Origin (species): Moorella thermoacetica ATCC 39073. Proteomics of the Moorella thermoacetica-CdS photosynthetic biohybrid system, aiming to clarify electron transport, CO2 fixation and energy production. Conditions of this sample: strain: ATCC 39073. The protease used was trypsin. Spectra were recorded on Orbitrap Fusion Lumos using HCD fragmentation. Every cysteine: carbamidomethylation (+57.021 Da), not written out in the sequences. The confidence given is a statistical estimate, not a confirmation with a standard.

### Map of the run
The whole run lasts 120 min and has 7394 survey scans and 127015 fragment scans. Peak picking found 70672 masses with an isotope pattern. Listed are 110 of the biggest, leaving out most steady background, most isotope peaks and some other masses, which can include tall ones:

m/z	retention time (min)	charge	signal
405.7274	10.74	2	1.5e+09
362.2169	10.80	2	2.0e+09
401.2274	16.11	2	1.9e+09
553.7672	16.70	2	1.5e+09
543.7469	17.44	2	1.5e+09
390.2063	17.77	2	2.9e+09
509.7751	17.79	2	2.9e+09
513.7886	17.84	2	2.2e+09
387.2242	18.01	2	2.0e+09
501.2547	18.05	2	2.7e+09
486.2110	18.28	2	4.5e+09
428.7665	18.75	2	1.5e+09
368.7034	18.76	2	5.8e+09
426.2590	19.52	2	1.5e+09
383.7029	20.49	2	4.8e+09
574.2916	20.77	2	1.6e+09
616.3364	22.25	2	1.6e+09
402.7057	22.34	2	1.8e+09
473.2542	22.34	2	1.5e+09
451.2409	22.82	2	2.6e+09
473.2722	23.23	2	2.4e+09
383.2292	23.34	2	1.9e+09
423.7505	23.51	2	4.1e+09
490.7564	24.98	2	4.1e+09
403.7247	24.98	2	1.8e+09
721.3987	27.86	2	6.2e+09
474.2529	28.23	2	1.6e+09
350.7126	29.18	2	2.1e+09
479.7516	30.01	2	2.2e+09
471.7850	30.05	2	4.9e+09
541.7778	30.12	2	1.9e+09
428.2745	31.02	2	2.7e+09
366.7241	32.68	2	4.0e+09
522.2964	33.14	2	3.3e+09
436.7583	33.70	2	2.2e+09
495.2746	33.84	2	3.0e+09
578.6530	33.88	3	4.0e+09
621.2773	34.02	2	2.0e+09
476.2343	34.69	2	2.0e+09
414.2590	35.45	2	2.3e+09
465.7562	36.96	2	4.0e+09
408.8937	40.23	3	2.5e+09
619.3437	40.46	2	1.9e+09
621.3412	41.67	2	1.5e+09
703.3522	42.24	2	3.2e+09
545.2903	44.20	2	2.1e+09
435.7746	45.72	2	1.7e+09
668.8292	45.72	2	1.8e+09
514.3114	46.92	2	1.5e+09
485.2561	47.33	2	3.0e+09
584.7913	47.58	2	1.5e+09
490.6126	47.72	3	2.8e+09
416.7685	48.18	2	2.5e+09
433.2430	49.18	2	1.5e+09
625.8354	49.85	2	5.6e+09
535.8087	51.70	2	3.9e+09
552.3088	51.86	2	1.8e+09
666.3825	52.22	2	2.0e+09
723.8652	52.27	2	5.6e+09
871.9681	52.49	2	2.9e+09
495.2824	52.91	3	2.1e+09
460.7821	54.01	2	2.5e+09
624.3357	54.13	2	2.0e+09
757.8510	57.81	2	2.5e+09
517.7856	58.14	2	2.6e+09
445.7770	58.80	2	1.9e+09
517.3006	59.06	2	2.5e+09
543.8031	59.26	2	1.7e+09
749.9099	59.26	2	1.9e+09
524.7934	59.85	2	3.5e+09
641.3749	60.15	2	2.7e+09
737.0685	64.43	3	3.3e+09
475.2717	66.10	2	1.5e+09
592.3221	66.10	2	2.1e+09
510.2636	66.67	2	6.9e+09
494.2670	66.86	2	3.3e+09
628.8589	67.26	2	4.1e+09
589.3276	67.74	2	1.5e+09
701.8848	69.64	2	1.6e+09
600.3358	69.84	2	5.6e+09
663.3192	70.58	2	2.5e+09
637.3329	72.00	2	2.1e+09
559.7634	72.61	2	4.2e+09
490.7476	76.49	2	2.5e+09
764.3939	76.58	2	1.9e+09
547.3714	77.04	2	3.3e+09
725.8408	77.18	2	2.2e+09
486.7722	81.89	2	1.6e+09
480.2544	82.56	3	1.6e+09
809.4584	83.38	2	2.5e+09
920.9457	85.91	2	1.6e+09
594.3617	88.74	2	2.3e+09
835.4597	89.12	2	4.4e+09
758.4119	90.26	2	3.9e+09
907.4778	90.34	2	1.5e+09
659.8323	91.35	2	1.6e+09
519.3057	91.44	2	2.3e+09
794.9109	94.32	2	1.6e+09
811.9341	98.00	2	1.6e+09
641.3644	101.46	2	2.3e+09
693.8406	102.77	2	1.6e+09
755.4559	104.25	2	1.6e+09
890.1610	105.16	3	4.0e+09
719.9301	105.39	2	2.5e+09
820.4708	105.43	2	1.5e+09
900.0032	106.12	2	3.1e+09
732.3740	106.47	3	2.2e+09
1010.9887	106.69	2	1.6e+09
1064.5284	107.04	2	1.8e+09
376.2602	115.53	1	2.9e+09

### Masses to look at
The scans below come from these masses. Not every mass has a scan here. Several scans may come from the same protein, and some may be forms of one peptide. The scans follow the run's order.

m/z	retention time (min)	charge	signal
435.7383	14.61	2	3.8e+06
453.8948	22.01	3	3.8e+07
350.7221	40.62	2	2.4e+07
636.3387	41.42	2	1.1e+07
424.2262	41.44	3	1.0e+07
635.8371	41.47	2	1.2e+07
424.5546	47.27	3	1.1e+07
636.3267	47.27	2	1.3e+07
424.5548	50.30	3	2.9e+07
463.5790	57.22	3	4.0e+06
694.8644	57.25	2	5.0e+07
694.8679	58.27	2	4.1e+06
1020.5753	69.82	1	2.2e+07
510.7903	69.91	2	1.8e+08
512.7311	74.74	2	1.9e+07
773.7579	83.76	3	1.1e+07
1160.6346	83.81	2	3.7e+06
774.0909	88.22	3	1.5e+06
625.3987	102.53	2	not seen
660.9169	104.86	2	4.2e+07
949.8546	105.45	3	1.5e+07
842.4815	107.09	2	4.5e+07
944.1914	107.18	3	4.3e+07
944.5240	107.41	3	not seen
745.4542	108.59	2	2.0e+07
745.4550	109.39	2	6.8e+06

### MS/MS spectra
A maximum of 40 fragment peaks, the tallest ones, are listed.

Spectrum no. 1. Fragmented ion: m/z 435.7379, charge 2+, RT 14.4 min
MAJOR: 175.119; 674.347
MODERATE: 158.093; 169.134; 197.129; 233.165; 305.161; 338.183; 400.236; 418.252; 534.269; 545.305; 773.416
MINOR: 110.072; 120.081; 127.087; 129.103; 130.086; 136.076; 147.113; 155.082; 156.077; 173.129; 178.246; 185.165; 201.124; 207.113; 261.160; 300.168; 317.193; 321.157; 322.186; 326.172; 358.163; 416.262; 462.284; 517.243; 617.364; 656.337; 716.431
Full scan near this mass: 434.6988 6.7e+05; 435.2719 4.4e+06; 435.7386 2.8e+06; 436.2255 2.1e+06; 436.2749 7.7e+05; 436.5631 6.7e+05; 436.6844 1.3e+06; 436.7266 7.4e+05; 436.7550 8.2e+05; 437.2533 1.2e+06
Best candidate: PVEEVAAR
Estimated confidence: 0.99
Source protein: Adenine deaminase (ade, Q2RL95)
Identified fragments:
175.119,y1
674.347,y6
169.134,a2
773.416,y7
545.305,y5
158.093,y1-NH3
197.129,b2
416.262,y4
656.337,y6-H2O
317.193,y3
300.168,y3-NH3
358.163,int(VEE)
326.172,b3

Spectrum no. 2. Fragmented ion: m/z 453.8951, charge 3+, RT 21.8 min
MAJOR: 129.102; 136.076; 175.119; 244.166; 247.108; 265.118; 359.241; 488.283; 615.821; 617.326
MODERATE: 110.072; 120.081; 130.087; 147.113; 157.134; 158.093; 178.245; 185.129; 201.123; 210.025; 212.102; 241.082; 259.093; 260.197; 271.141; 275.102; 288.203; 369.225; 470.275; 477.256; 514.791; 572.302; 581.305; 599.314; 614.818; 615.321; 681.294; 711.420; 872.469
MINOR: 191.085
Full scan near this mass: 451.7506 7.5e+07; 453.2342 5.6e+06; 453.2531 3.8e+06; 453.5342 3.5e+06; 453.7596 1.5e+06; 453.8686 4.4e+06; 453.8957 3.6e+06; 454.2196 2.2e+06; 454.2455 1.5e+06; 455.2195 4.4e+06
Best candidate: MSDRPVEEVAAR
Estimated confidence: 0.55
Source protein: Adenine deaminase (ade, Q2RL95), if the peptide is right
Identified fragments:
175.119,y1
615.321,y11 2+ 13C
614.818,y11 2+
158.093,y1-NH3
191.085,a2

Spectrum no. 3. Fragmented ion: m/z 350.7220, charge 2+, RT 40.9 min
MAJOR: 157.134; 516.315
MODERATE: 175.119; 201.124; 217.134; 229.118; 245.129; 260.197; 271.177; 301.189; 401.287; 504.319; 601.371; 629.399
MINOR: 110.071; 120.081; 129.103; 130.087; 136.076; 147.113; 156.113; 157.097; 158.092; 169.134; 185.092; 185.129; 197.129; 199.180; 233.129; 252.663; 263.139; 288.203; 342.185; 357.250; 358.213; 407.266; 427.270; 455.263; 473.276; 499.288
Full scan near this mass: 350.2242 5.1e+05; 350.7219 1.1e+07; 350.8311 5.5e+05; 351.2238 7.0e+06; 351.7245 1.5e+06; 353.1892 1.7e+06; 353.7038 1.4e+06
Best candidate: no confident match

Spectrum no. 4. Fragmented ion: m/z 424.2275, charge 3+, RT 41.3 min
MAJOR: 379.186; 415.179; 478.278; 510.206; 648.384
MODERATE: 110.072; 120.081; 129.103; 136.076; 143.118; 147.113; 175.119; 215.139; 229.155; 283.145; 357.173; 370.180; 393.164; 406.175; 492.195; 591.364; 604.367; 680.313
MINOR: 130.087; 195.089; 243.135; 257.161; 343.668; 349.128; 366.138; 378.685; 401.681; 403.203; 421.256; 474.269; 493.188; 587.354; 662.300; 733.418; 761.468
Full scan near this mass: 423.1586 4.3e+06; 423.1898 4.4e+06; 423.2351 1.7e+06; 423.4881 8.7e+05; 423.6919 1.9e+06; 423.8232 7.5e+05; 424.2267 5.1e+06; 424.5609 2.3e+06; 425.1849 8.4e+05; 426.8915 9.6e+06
Best candidate: HGGNGSIGLGFVR
Estimated confidence: 0.99
Source protein: Adenine deaminase (ade, Q2RL95)
Identified fragments:
648.384,y6
478.278,y4
510.206,b6
492.195,b6-H2O
175.119,y1
680.313,b8
591.364,y5
110.072,Imm-H
120.081,Imm-F
421.256,y3
195.089,b2
257.161,y2-NH3
662.300,b8-H2O
349.128,b4-NH3
761.468,y7

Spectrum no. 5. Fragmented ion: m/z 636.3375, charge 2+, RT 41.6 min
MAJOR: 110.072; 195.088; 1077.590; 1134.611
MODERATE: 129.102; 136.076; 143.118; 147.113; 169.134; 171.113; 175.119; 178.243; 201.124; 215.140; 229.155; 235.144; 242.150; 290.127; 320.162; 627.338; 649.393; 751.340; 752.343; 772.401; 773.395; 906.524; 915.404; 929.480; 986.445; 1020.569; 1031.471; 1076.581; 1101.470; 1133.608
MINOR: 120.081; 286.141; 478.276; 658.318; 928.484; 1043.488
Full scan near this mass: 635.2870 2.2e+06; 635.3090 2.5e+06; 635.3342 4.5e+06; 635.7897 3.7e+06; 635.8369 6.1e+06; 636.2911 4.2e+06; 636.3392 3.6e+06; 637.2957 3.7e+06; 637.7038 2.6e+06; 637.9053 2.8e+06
Best candidate: HGGNGSIGLGFVR selected as M+1
Estimated confidence: 0.80
Source protein: Adenine deaminase (ade, Q2RL95), if the peptide is right
Identified fragments:
1134.611,y12 13C
110.072,Imm-H
195.088,b2
1077.590,y11 13C
175.119,y1
1133.608,y12
1076.581,y11
120.081,Imm-F
478.276,y4

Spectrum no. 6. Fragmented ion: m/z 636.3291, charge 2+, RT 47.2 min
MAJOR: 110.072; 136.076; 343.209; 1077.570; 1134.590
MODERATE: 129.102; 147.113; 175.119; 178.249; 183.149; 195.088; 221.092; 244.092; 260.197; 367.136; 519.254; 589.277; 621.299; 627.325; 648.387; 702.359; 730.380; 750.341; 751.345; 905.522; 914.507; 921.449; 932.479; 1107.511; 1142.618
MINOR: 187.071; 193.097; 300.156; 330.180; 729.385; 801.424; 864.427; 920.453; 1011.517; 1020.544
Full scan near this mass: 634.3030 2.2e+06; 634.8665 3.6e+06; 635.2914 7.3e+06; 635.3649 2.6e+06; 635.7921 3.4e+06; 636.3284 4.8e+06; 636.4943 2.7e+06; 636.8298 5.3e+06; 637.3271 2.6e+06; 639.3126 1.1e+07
Against scan 4, this peptide measures about 0.98 Da heavier. The peaks in common include scan 4's b2, y1 and y6.
Best candidate: HGGN[+0.9840]GSIGLGFVR
Estimated confidence: 0.99
Source protein: Adenine deaminase (ade, Q2RL95)
Identified fragments:
1134.590,y12
110.072,Imm-H
1077.570,y11
195.088,b2
905.522,y9
627.325,precursor-H2O 2+
175.119,y1
648.387,y6
367.136,b4
1020.544,y10

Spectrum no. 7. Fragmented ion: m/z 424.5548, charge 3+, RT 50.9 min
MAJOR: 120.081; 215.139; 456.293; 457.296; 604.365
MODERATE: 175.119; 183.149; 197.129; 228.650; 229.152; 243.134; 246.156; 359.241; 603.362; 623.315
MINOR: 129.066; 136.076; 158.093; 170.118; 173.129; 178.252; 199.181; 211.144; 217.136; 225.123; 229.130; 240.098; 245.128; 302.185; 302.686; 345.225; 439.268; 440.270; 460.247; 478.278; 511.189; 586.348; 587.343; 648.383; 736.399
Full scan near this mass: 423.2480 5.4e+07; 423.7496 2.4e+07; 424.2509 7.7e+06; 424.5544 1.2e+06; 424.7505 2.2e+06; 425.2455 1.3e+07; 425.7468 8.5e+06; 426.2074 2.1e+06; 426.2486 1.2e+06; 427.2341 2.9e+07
Best candidate: HGGN[+0.9840]GSIGLGFVR
Estimated confidence: 0.30
Source protein: Adenine deaminase (ade, Q2RL95), if the peptide is right
Identified fragments:
120.081,Imm-F
175.119,y1
478.278,y4
648.383,y6
511.189,b6
158.093,y1-NH3

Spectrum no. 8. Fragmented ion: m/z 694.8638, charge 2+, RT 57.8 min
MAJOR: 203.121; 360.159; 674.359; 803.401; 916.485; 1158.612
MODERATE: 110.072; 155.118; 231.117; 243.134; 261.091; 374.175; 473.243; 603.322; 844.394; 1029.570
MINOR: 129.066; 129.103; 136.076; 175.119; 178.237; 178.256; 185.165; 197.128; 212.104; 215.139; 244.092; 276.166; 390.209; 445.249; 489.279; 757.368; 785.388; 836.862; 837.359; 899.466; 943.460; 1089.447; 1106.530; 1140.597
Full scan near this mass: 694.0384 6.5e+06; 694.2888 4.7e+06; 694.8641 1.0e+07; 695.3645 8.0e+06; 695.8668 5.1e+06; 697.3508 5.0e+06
Best candidate: VMEIIEANVNTR
Estimated confidence: 0.99
Source protein: Adenine deaminase (ade, Q2RL95)
Identified fragments:
916.485,y8
803.401,y7
360.159,b3
203.121,a2
674.359,y6
1158.612,y10
1029.570,y9
231.117,b2
603.322,y5
261.091,int(ME)
473.243,b4
243.134,int(EI)
374.175,int(MEI)
175.119,y1
215.139,int(EI-CO)
445.249,a4
390.209,y3
785.388,y7-H2O
1140.597,y10-H2O
276.166,y2
489.279,y4
899.466,y8-NH3

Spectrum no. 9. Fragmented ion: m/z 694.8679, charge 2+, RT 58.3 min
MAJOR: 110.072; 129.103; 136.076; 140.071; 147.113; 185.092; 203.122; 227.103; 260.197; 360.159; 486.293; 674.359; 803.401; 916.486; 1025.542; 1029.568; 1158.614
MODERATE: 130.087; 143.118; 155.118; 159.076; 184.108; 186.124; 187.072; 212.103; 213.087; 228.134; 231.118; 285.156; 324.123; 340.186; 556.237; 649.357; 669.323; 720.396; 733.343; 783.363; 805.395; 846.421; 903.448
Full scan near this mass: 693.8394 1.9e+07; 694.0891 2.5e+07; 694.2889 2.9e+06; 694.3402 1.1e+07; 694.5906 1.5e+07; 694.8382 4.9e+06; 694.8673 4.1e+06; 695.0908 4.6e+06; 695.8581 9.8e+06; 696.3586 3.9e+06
The same precursor as scan 8 and at about the same time. Shared peaks include scan 8's b2, b3, y6, y7, y8, y9 and y10.
Best candidate: VMEIIEANVNTR
Estimated confidence: 0.90
Source protein: Adenine deaminase (ade, Q2RL95)
Identified fragments:
916.486,y8
803.401,y7
360.159,b3
203.122,a2
674.359,y6
1029.568,y9
1158.614,y10
231.118,b2
285.156,int(ANV)
Further peaks fit a co-eluting peptide: QTEGTGINVYTHGEM[+15.9949]LPAHAYPELK/4 at m/z 693.84, with y1 147.113, y2 260.197, y4 486.293, y5 649.357, y6 720.396, y9 1025.542

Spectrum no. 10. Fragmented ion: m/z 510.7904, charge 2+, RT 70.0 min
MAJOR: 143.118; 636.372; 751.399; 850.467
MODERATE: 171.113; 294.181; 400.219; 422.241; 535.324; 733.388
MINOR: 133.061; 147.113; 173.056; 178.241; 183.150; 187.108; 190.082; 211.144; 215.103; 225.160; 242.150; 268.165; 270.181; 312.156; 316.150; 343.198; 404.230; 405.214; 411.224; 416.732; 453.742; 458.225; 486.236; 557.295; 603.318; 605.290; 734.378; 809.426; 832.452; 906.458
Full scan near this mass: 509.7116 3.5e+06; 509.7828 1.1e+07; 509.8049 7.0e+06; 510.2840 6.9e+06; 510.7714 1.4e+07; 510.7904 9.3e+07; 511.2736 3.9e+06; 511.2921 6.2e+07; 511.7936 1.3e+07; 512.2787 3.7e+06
Best candidate: GLVDTLQFK
Estimated confidence: 0.99
Source protein: Adenine deaminase (ade, Q2RL95)
Identified fragments:
751.399,y6
143.118,a2
850.467,y7
636.372,y5
171.113,b2
294.181,y2
733.388,y6-H2O
422.241,y3
535.324,y4
405.214,y3-NH3
215.103,int(VD)
404.230,y3-H2O
458.225,int(DTLQ)
416.732,y7-H2O 2+
832.452,y7-H2O
187.108,int(VD-CO)
147.113,y1
242.150,int(LQ)
316.150,int(VDT)
270.181,b3
343.198,int(TLQ)
734.378,y6-NH3
268.165,y4 2+

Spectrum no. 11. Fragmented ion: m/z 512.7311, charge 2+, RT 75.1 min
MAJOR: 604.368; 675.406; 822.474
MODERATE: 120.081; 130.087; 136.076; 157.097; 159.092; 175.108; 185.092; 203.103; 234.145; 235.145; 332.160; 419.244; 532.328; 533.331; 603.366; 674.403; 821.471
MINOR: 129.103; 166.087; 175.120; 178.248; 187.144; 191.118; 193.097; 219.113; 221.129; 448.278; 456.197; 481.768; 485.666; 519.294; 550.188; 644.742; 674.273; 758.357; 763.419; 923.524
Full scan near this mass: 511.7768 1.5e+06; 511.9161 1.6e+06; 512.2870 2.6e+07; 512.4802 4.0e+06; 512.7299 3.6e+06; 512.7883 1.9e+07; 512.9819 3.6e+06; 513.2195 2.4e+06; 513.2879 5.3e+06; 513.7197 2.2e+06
Best candidate: no peptide assigned
Seems to contain ions of: TTFAALMIR/2 at m/z 512.29, with y1 175.120, b2 203.103, y3 419.244, y4 532.328, y5 603.366, y6 674.403, y7 821.471

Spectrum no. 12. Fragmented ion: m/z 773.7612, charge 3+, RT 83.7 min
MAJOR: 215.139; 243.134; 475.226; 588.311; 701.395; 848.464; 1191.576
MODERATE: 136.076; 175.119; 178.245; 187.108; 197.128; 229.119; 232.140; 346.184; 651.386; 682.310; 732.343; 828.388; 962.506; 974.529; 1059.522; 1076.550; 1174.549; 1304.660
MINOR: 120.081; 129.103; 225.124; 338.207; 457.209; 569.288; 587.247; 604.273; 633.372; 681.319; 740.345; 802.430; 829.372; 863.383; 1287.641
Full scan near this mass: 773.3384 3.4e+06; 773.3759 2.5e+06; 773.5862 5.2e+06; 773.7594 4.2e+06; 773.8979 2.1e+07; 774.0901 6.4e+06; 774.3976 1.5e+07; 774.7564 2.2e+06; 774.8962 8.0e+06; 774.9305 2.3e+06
Best candidate: HLTVTVPVVDGQVTAGVEADLAK
Estimated confidence: 0.60
Source protein: Adenine deaminase (ade, Q2RL95), if the peptide is right
Identified fragments:
651.386,b6
974.529,y10
633.372,b6-H2O
802.430,y8
129.103,y1-H2O
Further peaks fit a co-eluting peptide: ELLDNNFILENGR/2 at m/z 773.90, with y1 175.119, y2 232.140, b2 243.134, y3 346.184, y4 475.226, y5 588.311, y6 701.395, y7 848.464, y8 962.506, y9 1076.550, y10 1191.576, y11 1304.660

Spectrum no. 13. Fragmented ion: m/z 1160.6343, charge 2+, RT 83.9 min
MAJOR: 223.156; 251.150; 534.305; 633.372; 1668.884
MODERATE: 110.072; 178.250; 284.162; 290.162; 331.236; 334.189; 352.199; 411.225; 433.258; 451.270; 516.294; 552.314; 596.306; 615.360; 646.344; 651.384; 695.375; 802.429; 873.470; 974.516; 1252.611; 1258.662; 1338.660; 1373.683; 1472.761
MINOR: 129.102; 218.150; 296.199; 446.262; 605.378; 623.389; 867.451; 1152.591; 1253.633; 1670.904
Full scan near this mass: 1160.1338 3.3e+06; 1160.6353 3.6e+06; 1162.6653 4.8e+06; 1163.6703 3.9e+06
Best candidate: HLTVTVPVVDGQVTAGVEADLAK selected as M+1
Estimated confidence: 0.99
Source protein: Adenine deaminase (ade, Q2RL95)
Identified fragments:
251.150,b2
1668.884,y17
633.372,b6-H2O
534.305,b5-H2O
223.156,a2
1258.662,y13
651.384,b6
1373.683,y14
552.314,b5
974.516,y10
433.258,b4-H2O
110.072,Imm-H
352.199,b3
802.429,y8
646.344,y6
451.270,b4
331.236,y3
873.470,y9
334.189,b3-H2O
596.306,int(PVVDGQ)
1472.761,y15
411.225,int(PVVD)
623.389,a6
296.199,int(VPV)
446.262,y4
218.150,y2
129.102,y1-H2O

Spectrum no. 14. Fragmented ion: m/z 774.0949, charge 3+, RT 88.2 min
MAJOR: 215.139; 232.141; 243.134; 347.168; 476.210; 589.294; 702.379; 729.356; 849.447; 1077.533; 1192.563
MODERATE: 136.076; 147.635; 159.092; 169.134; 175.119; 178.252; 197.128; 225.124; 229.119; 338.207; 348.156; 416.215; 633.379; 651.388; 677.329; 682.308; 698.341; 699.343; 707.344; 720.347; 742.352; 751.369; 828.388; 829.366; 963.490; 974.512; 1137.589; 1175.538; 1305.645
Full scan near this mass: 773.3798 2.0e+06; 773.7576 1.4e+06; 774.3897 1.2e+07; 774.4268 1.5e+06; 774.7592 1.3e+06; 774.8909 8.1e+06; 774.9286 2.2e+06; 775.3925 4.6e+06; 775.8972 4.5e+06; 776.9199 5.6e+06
Best candidate: HLTVTVPVVDGQVTAGVEADLAK selected as M+1
Estimated confidence: 0.45
Lower-ranked matches: LRGLSGEQVHVDAAAVRTAITR [0.15]
Another sequence also explains some of the peaks.
Source protein: Adenine deaminase (ade, Q2RL95), if the peptide is right
Identified fragments under the best match:
974.512,y10
651.388,b6
633.379,b6-H2O

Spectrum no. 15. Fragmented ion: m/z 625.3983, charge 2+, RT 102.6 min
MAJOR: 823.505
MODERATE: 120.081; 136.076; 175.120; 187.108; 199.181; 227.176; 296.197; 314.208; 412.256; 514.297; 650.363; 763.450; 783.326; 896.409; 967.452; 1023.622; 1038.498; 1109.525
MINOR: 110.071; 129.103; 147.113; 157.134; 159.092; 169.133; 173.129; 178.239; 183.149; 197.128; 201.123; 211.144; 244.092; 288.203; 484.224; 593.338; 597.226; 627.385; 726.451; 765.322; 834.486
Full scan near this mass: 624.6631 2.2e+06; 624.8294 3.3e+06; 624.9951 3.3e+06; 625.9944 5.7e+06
Best candidate: LLSLPVLPELR
Estimated confidence: 0.99
Source protein: Adenine deaminase (ade, Q2RL95)
Identified fragments:
823.505,y7
1023.622,y9
296.197,b3-H2O
199.181,a2
314.208,b3
227.176,b2
175.120,y1
514.297,y4
412.256,y7 2+
288.203,y2
183.149,int(LP-CO)
627.385,y5
197.128,int(PV)
169.133,int(PV-CO)
173.129,int(LS-CO)
201.123,int(LS)
211.144,int(LP)
726.451,y6

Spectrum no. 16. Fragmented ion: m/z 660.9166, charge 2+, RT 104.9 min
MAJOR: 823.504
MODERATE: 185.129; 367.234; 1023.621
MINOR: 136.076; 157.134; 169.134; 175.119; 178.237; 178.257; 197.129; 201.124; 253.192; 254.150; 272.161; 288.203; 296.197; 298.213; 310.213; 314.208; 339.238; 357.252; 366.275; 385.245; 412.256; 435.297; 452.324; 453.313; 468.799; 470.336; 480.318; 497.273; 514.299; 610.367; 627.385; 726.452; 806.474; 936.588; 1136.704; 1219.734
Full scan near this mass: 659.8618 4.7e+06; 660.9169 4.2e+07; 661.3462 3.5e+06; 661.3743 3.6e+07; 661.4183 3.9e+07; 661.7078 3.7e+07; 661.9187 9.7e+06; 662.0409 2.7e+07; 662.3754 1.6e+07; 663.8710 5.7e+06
Compared with scan 15, this peptide measures about 71.04 Da heavier. The peaks in common include scan 15's y1, y2, y4, y5, y6, y7, y7 2+ and y9. Shifted by that mass: scan 15's b2 to 298.213 (b3 here), b3 to 385.245 (b4 here).
Best candidate: ALLSLPVLPELR
Estimated confidence: 0.99
Source protein: Adenine deaminase (ade, Q2RL95)
Identified fragments:
823.504,y7
367.234,b4-H2O
1023.621,y9
185.129,b2
157.134,a2
514.299,y4
385.245,b4
936.588,y8
412.256,y7 2+
1136.704,y10
296.197,int(LLS-H2O)
298.213,b3
288.203,y2
627.385,y5
497.273,y4-NH3
201.124,int(LS)
726.452,y6
480.318,b5-H2O
175.119,y1
197.129,int(PV)
806.474,y7-NH3
310.213,int(LPV)
314.208,int(LLS)
169.134,int(PV-CO)
357.252,a4
468.799,y8 2+

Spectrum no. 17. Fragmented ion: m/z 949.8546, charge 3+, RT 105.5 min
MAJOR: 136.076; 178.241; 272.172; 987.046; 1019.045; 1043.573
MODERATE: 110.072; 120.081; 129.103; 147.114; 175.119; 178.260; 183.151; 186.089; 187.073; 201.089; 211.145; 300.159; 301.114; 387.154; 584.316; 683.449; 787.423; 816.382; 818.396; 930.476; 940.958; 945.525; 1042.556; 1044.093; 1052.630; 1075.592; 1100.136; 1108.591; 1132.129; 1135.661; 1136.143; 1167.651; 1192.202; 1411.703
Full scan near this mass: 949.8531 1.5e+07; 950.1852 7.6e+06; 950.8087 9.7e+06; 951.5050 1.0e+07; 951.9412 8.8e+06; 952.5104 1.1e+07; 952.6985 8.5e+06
Best candidate: DGQVLALLPLPIAGLM[+15.9949]SDRPVEEVAAR selected as M+1
Estimated confidence: 0.60
Source protein: Adenine deaminase (ade, Q2RL95), if the peptide is right
Identified fragments:
987.046,y19-CH4SO 2+
1019.045,y19 2+
175.119,y1
301.114,b3
1100.136,y21-CH4SO 2+
1075.592,y20 2+
1132.129,y21 2+
1167.651,y22 2+

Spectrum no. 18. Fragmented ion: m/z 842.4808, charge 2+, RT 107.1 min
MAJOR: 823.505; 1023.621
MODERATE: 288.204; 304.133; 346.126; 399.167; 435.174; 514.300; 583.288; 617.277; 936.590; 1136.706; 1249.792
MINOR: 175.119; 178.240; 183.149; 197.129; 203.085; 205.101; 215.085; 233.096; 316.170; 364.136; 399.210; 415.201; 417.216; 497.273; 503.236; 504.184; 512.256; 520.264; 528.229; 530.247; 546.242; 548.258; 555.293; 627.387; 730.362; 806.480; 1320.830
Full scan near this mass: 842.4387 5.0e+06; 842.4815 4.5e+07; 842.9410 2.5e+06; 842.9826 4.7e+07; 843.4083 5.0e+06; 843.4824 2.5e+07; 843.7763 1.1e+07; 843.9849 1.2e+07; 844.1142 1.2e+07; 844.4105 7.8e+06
Relative to scan 16, this peptide measures about 363.13 Da heavier. The peaks in common include scan 16's y1, y2, y4, y5, y7, y8, y9 and y10. Moved by the same mass: scan 16's b2 to 548.258 (b5 here).
Best candidate: MTMALLSLPVLPELR
Estimated confidence: 0.99
Source protein: Adenine deaminase (ade, Q2RL95)
Identified fragments:
823.505,y7
1023.621,y9
1136.706,y10
936.590,y8
514.300,y4
435.174,b4
304.133,int(TMA)
1249.792,y11
346.126,b3-H2O
288.204,y2
497.273,y4-NH3
417.216,int(TMAL)
233.096,b2
215.085,b2-H2O
175.119,y1
364.136,b3
316.170,int(MAL)
548.258,b5
1320.830,y12
730.362,b7-H2O
205.101,a2
197.129,int(PV)
806.480,y7-NH3
530.247,b5-H2O
203.085,int(MA)
627.387,y5
520.264,a5

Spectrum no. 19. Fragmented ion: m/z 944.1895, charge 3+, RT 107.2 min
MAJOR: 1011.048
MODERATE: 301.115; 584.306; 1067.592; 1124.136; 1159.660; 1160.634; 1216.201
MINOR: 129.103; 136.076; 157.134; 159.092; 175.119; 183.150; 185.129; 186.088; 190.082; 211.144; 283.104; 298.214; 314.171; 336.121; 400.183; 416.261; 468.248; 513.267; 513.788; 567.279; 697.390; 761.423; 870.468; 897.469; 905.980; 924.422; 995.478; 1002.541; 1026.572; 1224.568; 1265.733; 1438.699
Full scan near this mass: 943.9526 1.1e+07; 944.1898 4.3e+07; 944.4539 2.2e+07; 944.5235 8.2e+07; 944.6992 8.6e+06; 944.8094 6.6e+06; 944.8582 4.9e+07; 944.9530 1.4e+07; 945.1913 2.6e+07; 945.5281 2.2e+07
Best candidate: DGQVLALLPLPIAGLMSDRPVEEVAAR
Estimated confidence: 0.90
Source protein: Adenine deaminase (ade, Q2RL95)
Identified fragments:
1011.048,y19 2+
1067.592,y20 2+
1159.660,y22 2+
1124.136,y21 2+
301.115,b3
1216.201,y23 2+
584.306,b6
400.183,b4
157.134,int(LA-CO)
905.980,y17 2+
1026.572,y9
185.129,int(LA)
870.468,y8
697.390,b7
175.119,y1
183.150,int(LP-CO)
1002.541,y19-NH3 2+
513.267,b5
513.788,y9 2+
416.261,y4
211.144,int(LP)
186.088,int(GQ)
567.279,b6-NH3
283.104,b3-H2O
1265.733,y24 2+
298.214,int(LAL)
897.469,y17-NH3 2+

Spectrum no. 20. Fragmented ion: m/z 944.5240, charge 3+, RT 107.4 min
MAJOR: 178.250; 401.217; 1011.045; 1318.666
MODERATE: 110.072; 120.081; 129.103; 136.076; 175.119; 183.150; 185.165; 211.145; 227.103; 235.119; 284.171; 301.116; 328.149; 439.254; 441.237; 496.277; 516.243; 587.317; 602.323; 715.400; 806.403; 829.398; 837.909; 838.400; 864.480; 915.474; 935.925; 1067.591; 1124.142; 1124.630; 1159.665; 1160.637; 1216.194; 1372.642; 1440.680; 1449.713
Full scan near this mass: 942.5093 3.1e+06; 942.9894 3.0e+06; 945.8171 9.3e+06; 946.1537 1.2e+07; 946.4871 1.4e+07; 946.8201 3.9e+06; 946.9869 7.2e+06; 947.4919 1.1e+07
Best candidate: DGQVLALLPLPIAGLMSDRPVEEVAAR selected as M+1
Estimated confidence: 0.90
Source protein: Adenine deaminase (ade, Q2RL95)
Identified fragments:
1011.045,y19 2+
175.119,y1
1067.591,y20 2+
1124.142,y21 2+
301.116,b3
1159.665,y22 2+
1216.194,y23 2+

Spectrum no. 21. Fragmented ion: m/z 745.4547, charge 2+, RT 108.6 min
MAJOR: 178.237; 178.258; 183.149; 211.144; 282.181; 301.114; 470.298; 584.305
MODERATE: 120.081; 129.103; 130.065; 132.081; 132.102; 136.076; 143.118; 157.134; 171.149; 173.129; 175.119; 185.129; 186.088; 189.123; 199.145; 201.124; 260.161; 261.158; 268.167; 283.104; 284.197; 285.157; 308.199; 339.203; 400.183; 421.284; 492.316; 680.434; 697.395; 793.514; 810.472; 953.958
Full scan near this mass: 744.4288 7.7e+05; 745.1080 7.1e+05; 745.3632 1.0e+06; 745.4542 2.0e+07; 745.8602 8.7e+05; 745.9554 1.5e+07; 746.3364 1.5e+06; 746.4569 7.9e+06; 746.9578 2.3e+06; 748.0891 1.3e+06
Compared with scan 19, the neutral mass is about 1340.65 Da lighter. Recurring here: scan 19's b3, b4, b6 and b7.
Best candidate: DGQVLALLPLPIAGL
Estimated confidence: 0.99
Source protein: Adenine deaminase (ade, Q2RL95)
Identified fragments:
470.298,y5
301.114,b3
282.181,int(PIA)
584.305,b6
697.395,b7
400.183,b4
189.123,y2
492.316,int(PLPIA)
132.102,y1
793.514,y8
260.161,y3
680.434,y7
339.203,int(PIAG)
421.284,int(LPLP)
308.199,int(PLP)
283.104,b3-H2O
284.197,int(VLA)
810.472,b8
285.157,int(GQV)

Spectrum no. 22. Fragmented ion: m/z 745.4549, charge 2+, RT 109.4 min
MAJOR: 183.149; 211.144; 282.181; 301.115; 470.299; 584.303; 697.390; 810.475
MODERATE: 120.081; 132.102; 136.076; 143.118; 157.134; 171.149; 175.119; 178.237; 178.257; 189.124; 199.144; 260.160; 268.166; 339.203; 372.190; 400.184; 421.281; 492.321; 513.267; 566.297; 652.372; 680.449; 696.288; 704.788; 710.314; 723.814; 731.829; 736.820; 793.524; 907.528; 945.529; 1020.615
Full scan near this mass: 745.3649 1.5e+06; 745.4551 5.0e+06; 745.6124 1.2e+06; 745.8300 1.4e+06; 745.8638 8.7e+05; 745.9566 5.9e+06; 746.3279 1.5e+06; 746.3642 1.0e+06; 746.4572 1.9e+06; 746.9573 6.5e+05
Same precursor as scan 21. The peaks in common include scan 21's b6, b7, b8, y1, y2, y3, y5 and y8.
Best candidate: DGQVLALLPLPIAGL
Estimated confidence: 0.99
Source protein: Adenine deaminase (ade, Q2RL95)
Identified fragments:
470.299,y5
697.390,b7
183.149,int(LP-CO)
810.475,b8
584.303,b6
211.144,int(LP)
301.115,b3
282.181,int(PIA)
793.524,y8
400.184,b4
189.124,y2
513.267,b5
1020.615,b10
260.160,y3
132.102,y1
492.321,int(PLPIA)
421.281,int(LPLP)
339.203,int(PIAG)
566.297,b6-H2O
907.528,b9
372.190,a4

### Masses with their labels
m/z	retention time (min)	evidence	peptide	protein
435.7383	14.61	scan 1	PVEEVAAR	ade
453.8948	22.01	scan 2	MSDRPVEEVAAR (uncertain)	ade, if the peptide is right
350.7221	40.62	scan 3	no label	-
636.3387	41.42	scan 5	HGGNGSIGLGFVR selected as M+1 (uncertain)	ade, if the peptide is right
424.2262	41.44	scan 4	HGGNGSIGLGFVR	ade
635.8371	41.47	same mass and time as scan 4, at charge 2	HGGNGSIGLGFVR	ade
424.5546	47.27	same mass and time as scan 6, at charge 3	HGGN[+0.9840]GSIGLGFVR	ade
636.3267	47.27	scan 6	HGGN[+0.9840]GSIGLGFVR	ade
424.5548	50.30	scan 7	HGGN[+0.9840]GSIGLGFVR (only a guess)	ade, if the peptide is right
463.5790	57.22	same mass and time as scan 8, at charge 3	VMEIIEANVNTR	ade
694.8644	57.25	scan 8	VMEIIEANVNTR	ade
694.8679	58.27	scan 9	VMEIIEANVNTR	ade
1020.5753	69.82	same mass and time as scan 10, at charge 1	GLVDTLQFK	ade
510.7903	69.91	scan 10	GLVDTLQFK	ade
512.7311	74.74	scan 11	no label	-
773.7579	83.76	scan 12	HLTVTVPVVDGQVTAGVEADLAK (uncertain)	ade, if the peptide is right
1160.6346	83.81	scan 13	HLTVTVPVVDGQVTAGVEADLAK selected as M+1	ade
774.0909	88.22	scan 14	HLTVTVPVVDGQVTAGVEADLAK selected as M+1 (only a guess)	ade, if the peptide is right
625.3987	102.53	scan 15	LLSLPVLPELR	ade
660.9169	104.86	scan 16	ALLSLPVLPELR	ade
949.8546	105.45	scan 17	DGQVLALLPLPIAGLM[+15.9949]SDRPVEEVAAR selected as M+1 (uncertain)	ade, if the peptide is right
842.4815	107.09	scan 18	MTMALLSLPVLPELR	ade
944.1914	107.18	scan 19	DGQVLALLPLPIAGLMSDRPVEEVAAR	ade
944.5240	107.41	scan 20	DGQVLALLPLPIAGLMSDRPVEEVAAR selected as M+1	ade
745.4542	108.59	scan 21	DGQVLALLPLPIAGL	ade
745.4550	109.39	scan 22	DGQVLALLPLPIAGL	ade

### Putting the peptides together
- Scans 1, 4, 6, 8, 9, 10, 13, 15, 16, 18, 19, 20, 21 and 22: 10 peptides of Adenine deaminase (ade, Q2RL95). These scans cover residues 414-448, 455-467, 516-542, 562-576 and 581-589 of its 596 residues. Scans 2, 5, 7, 12, 14 and 17 may belong here too.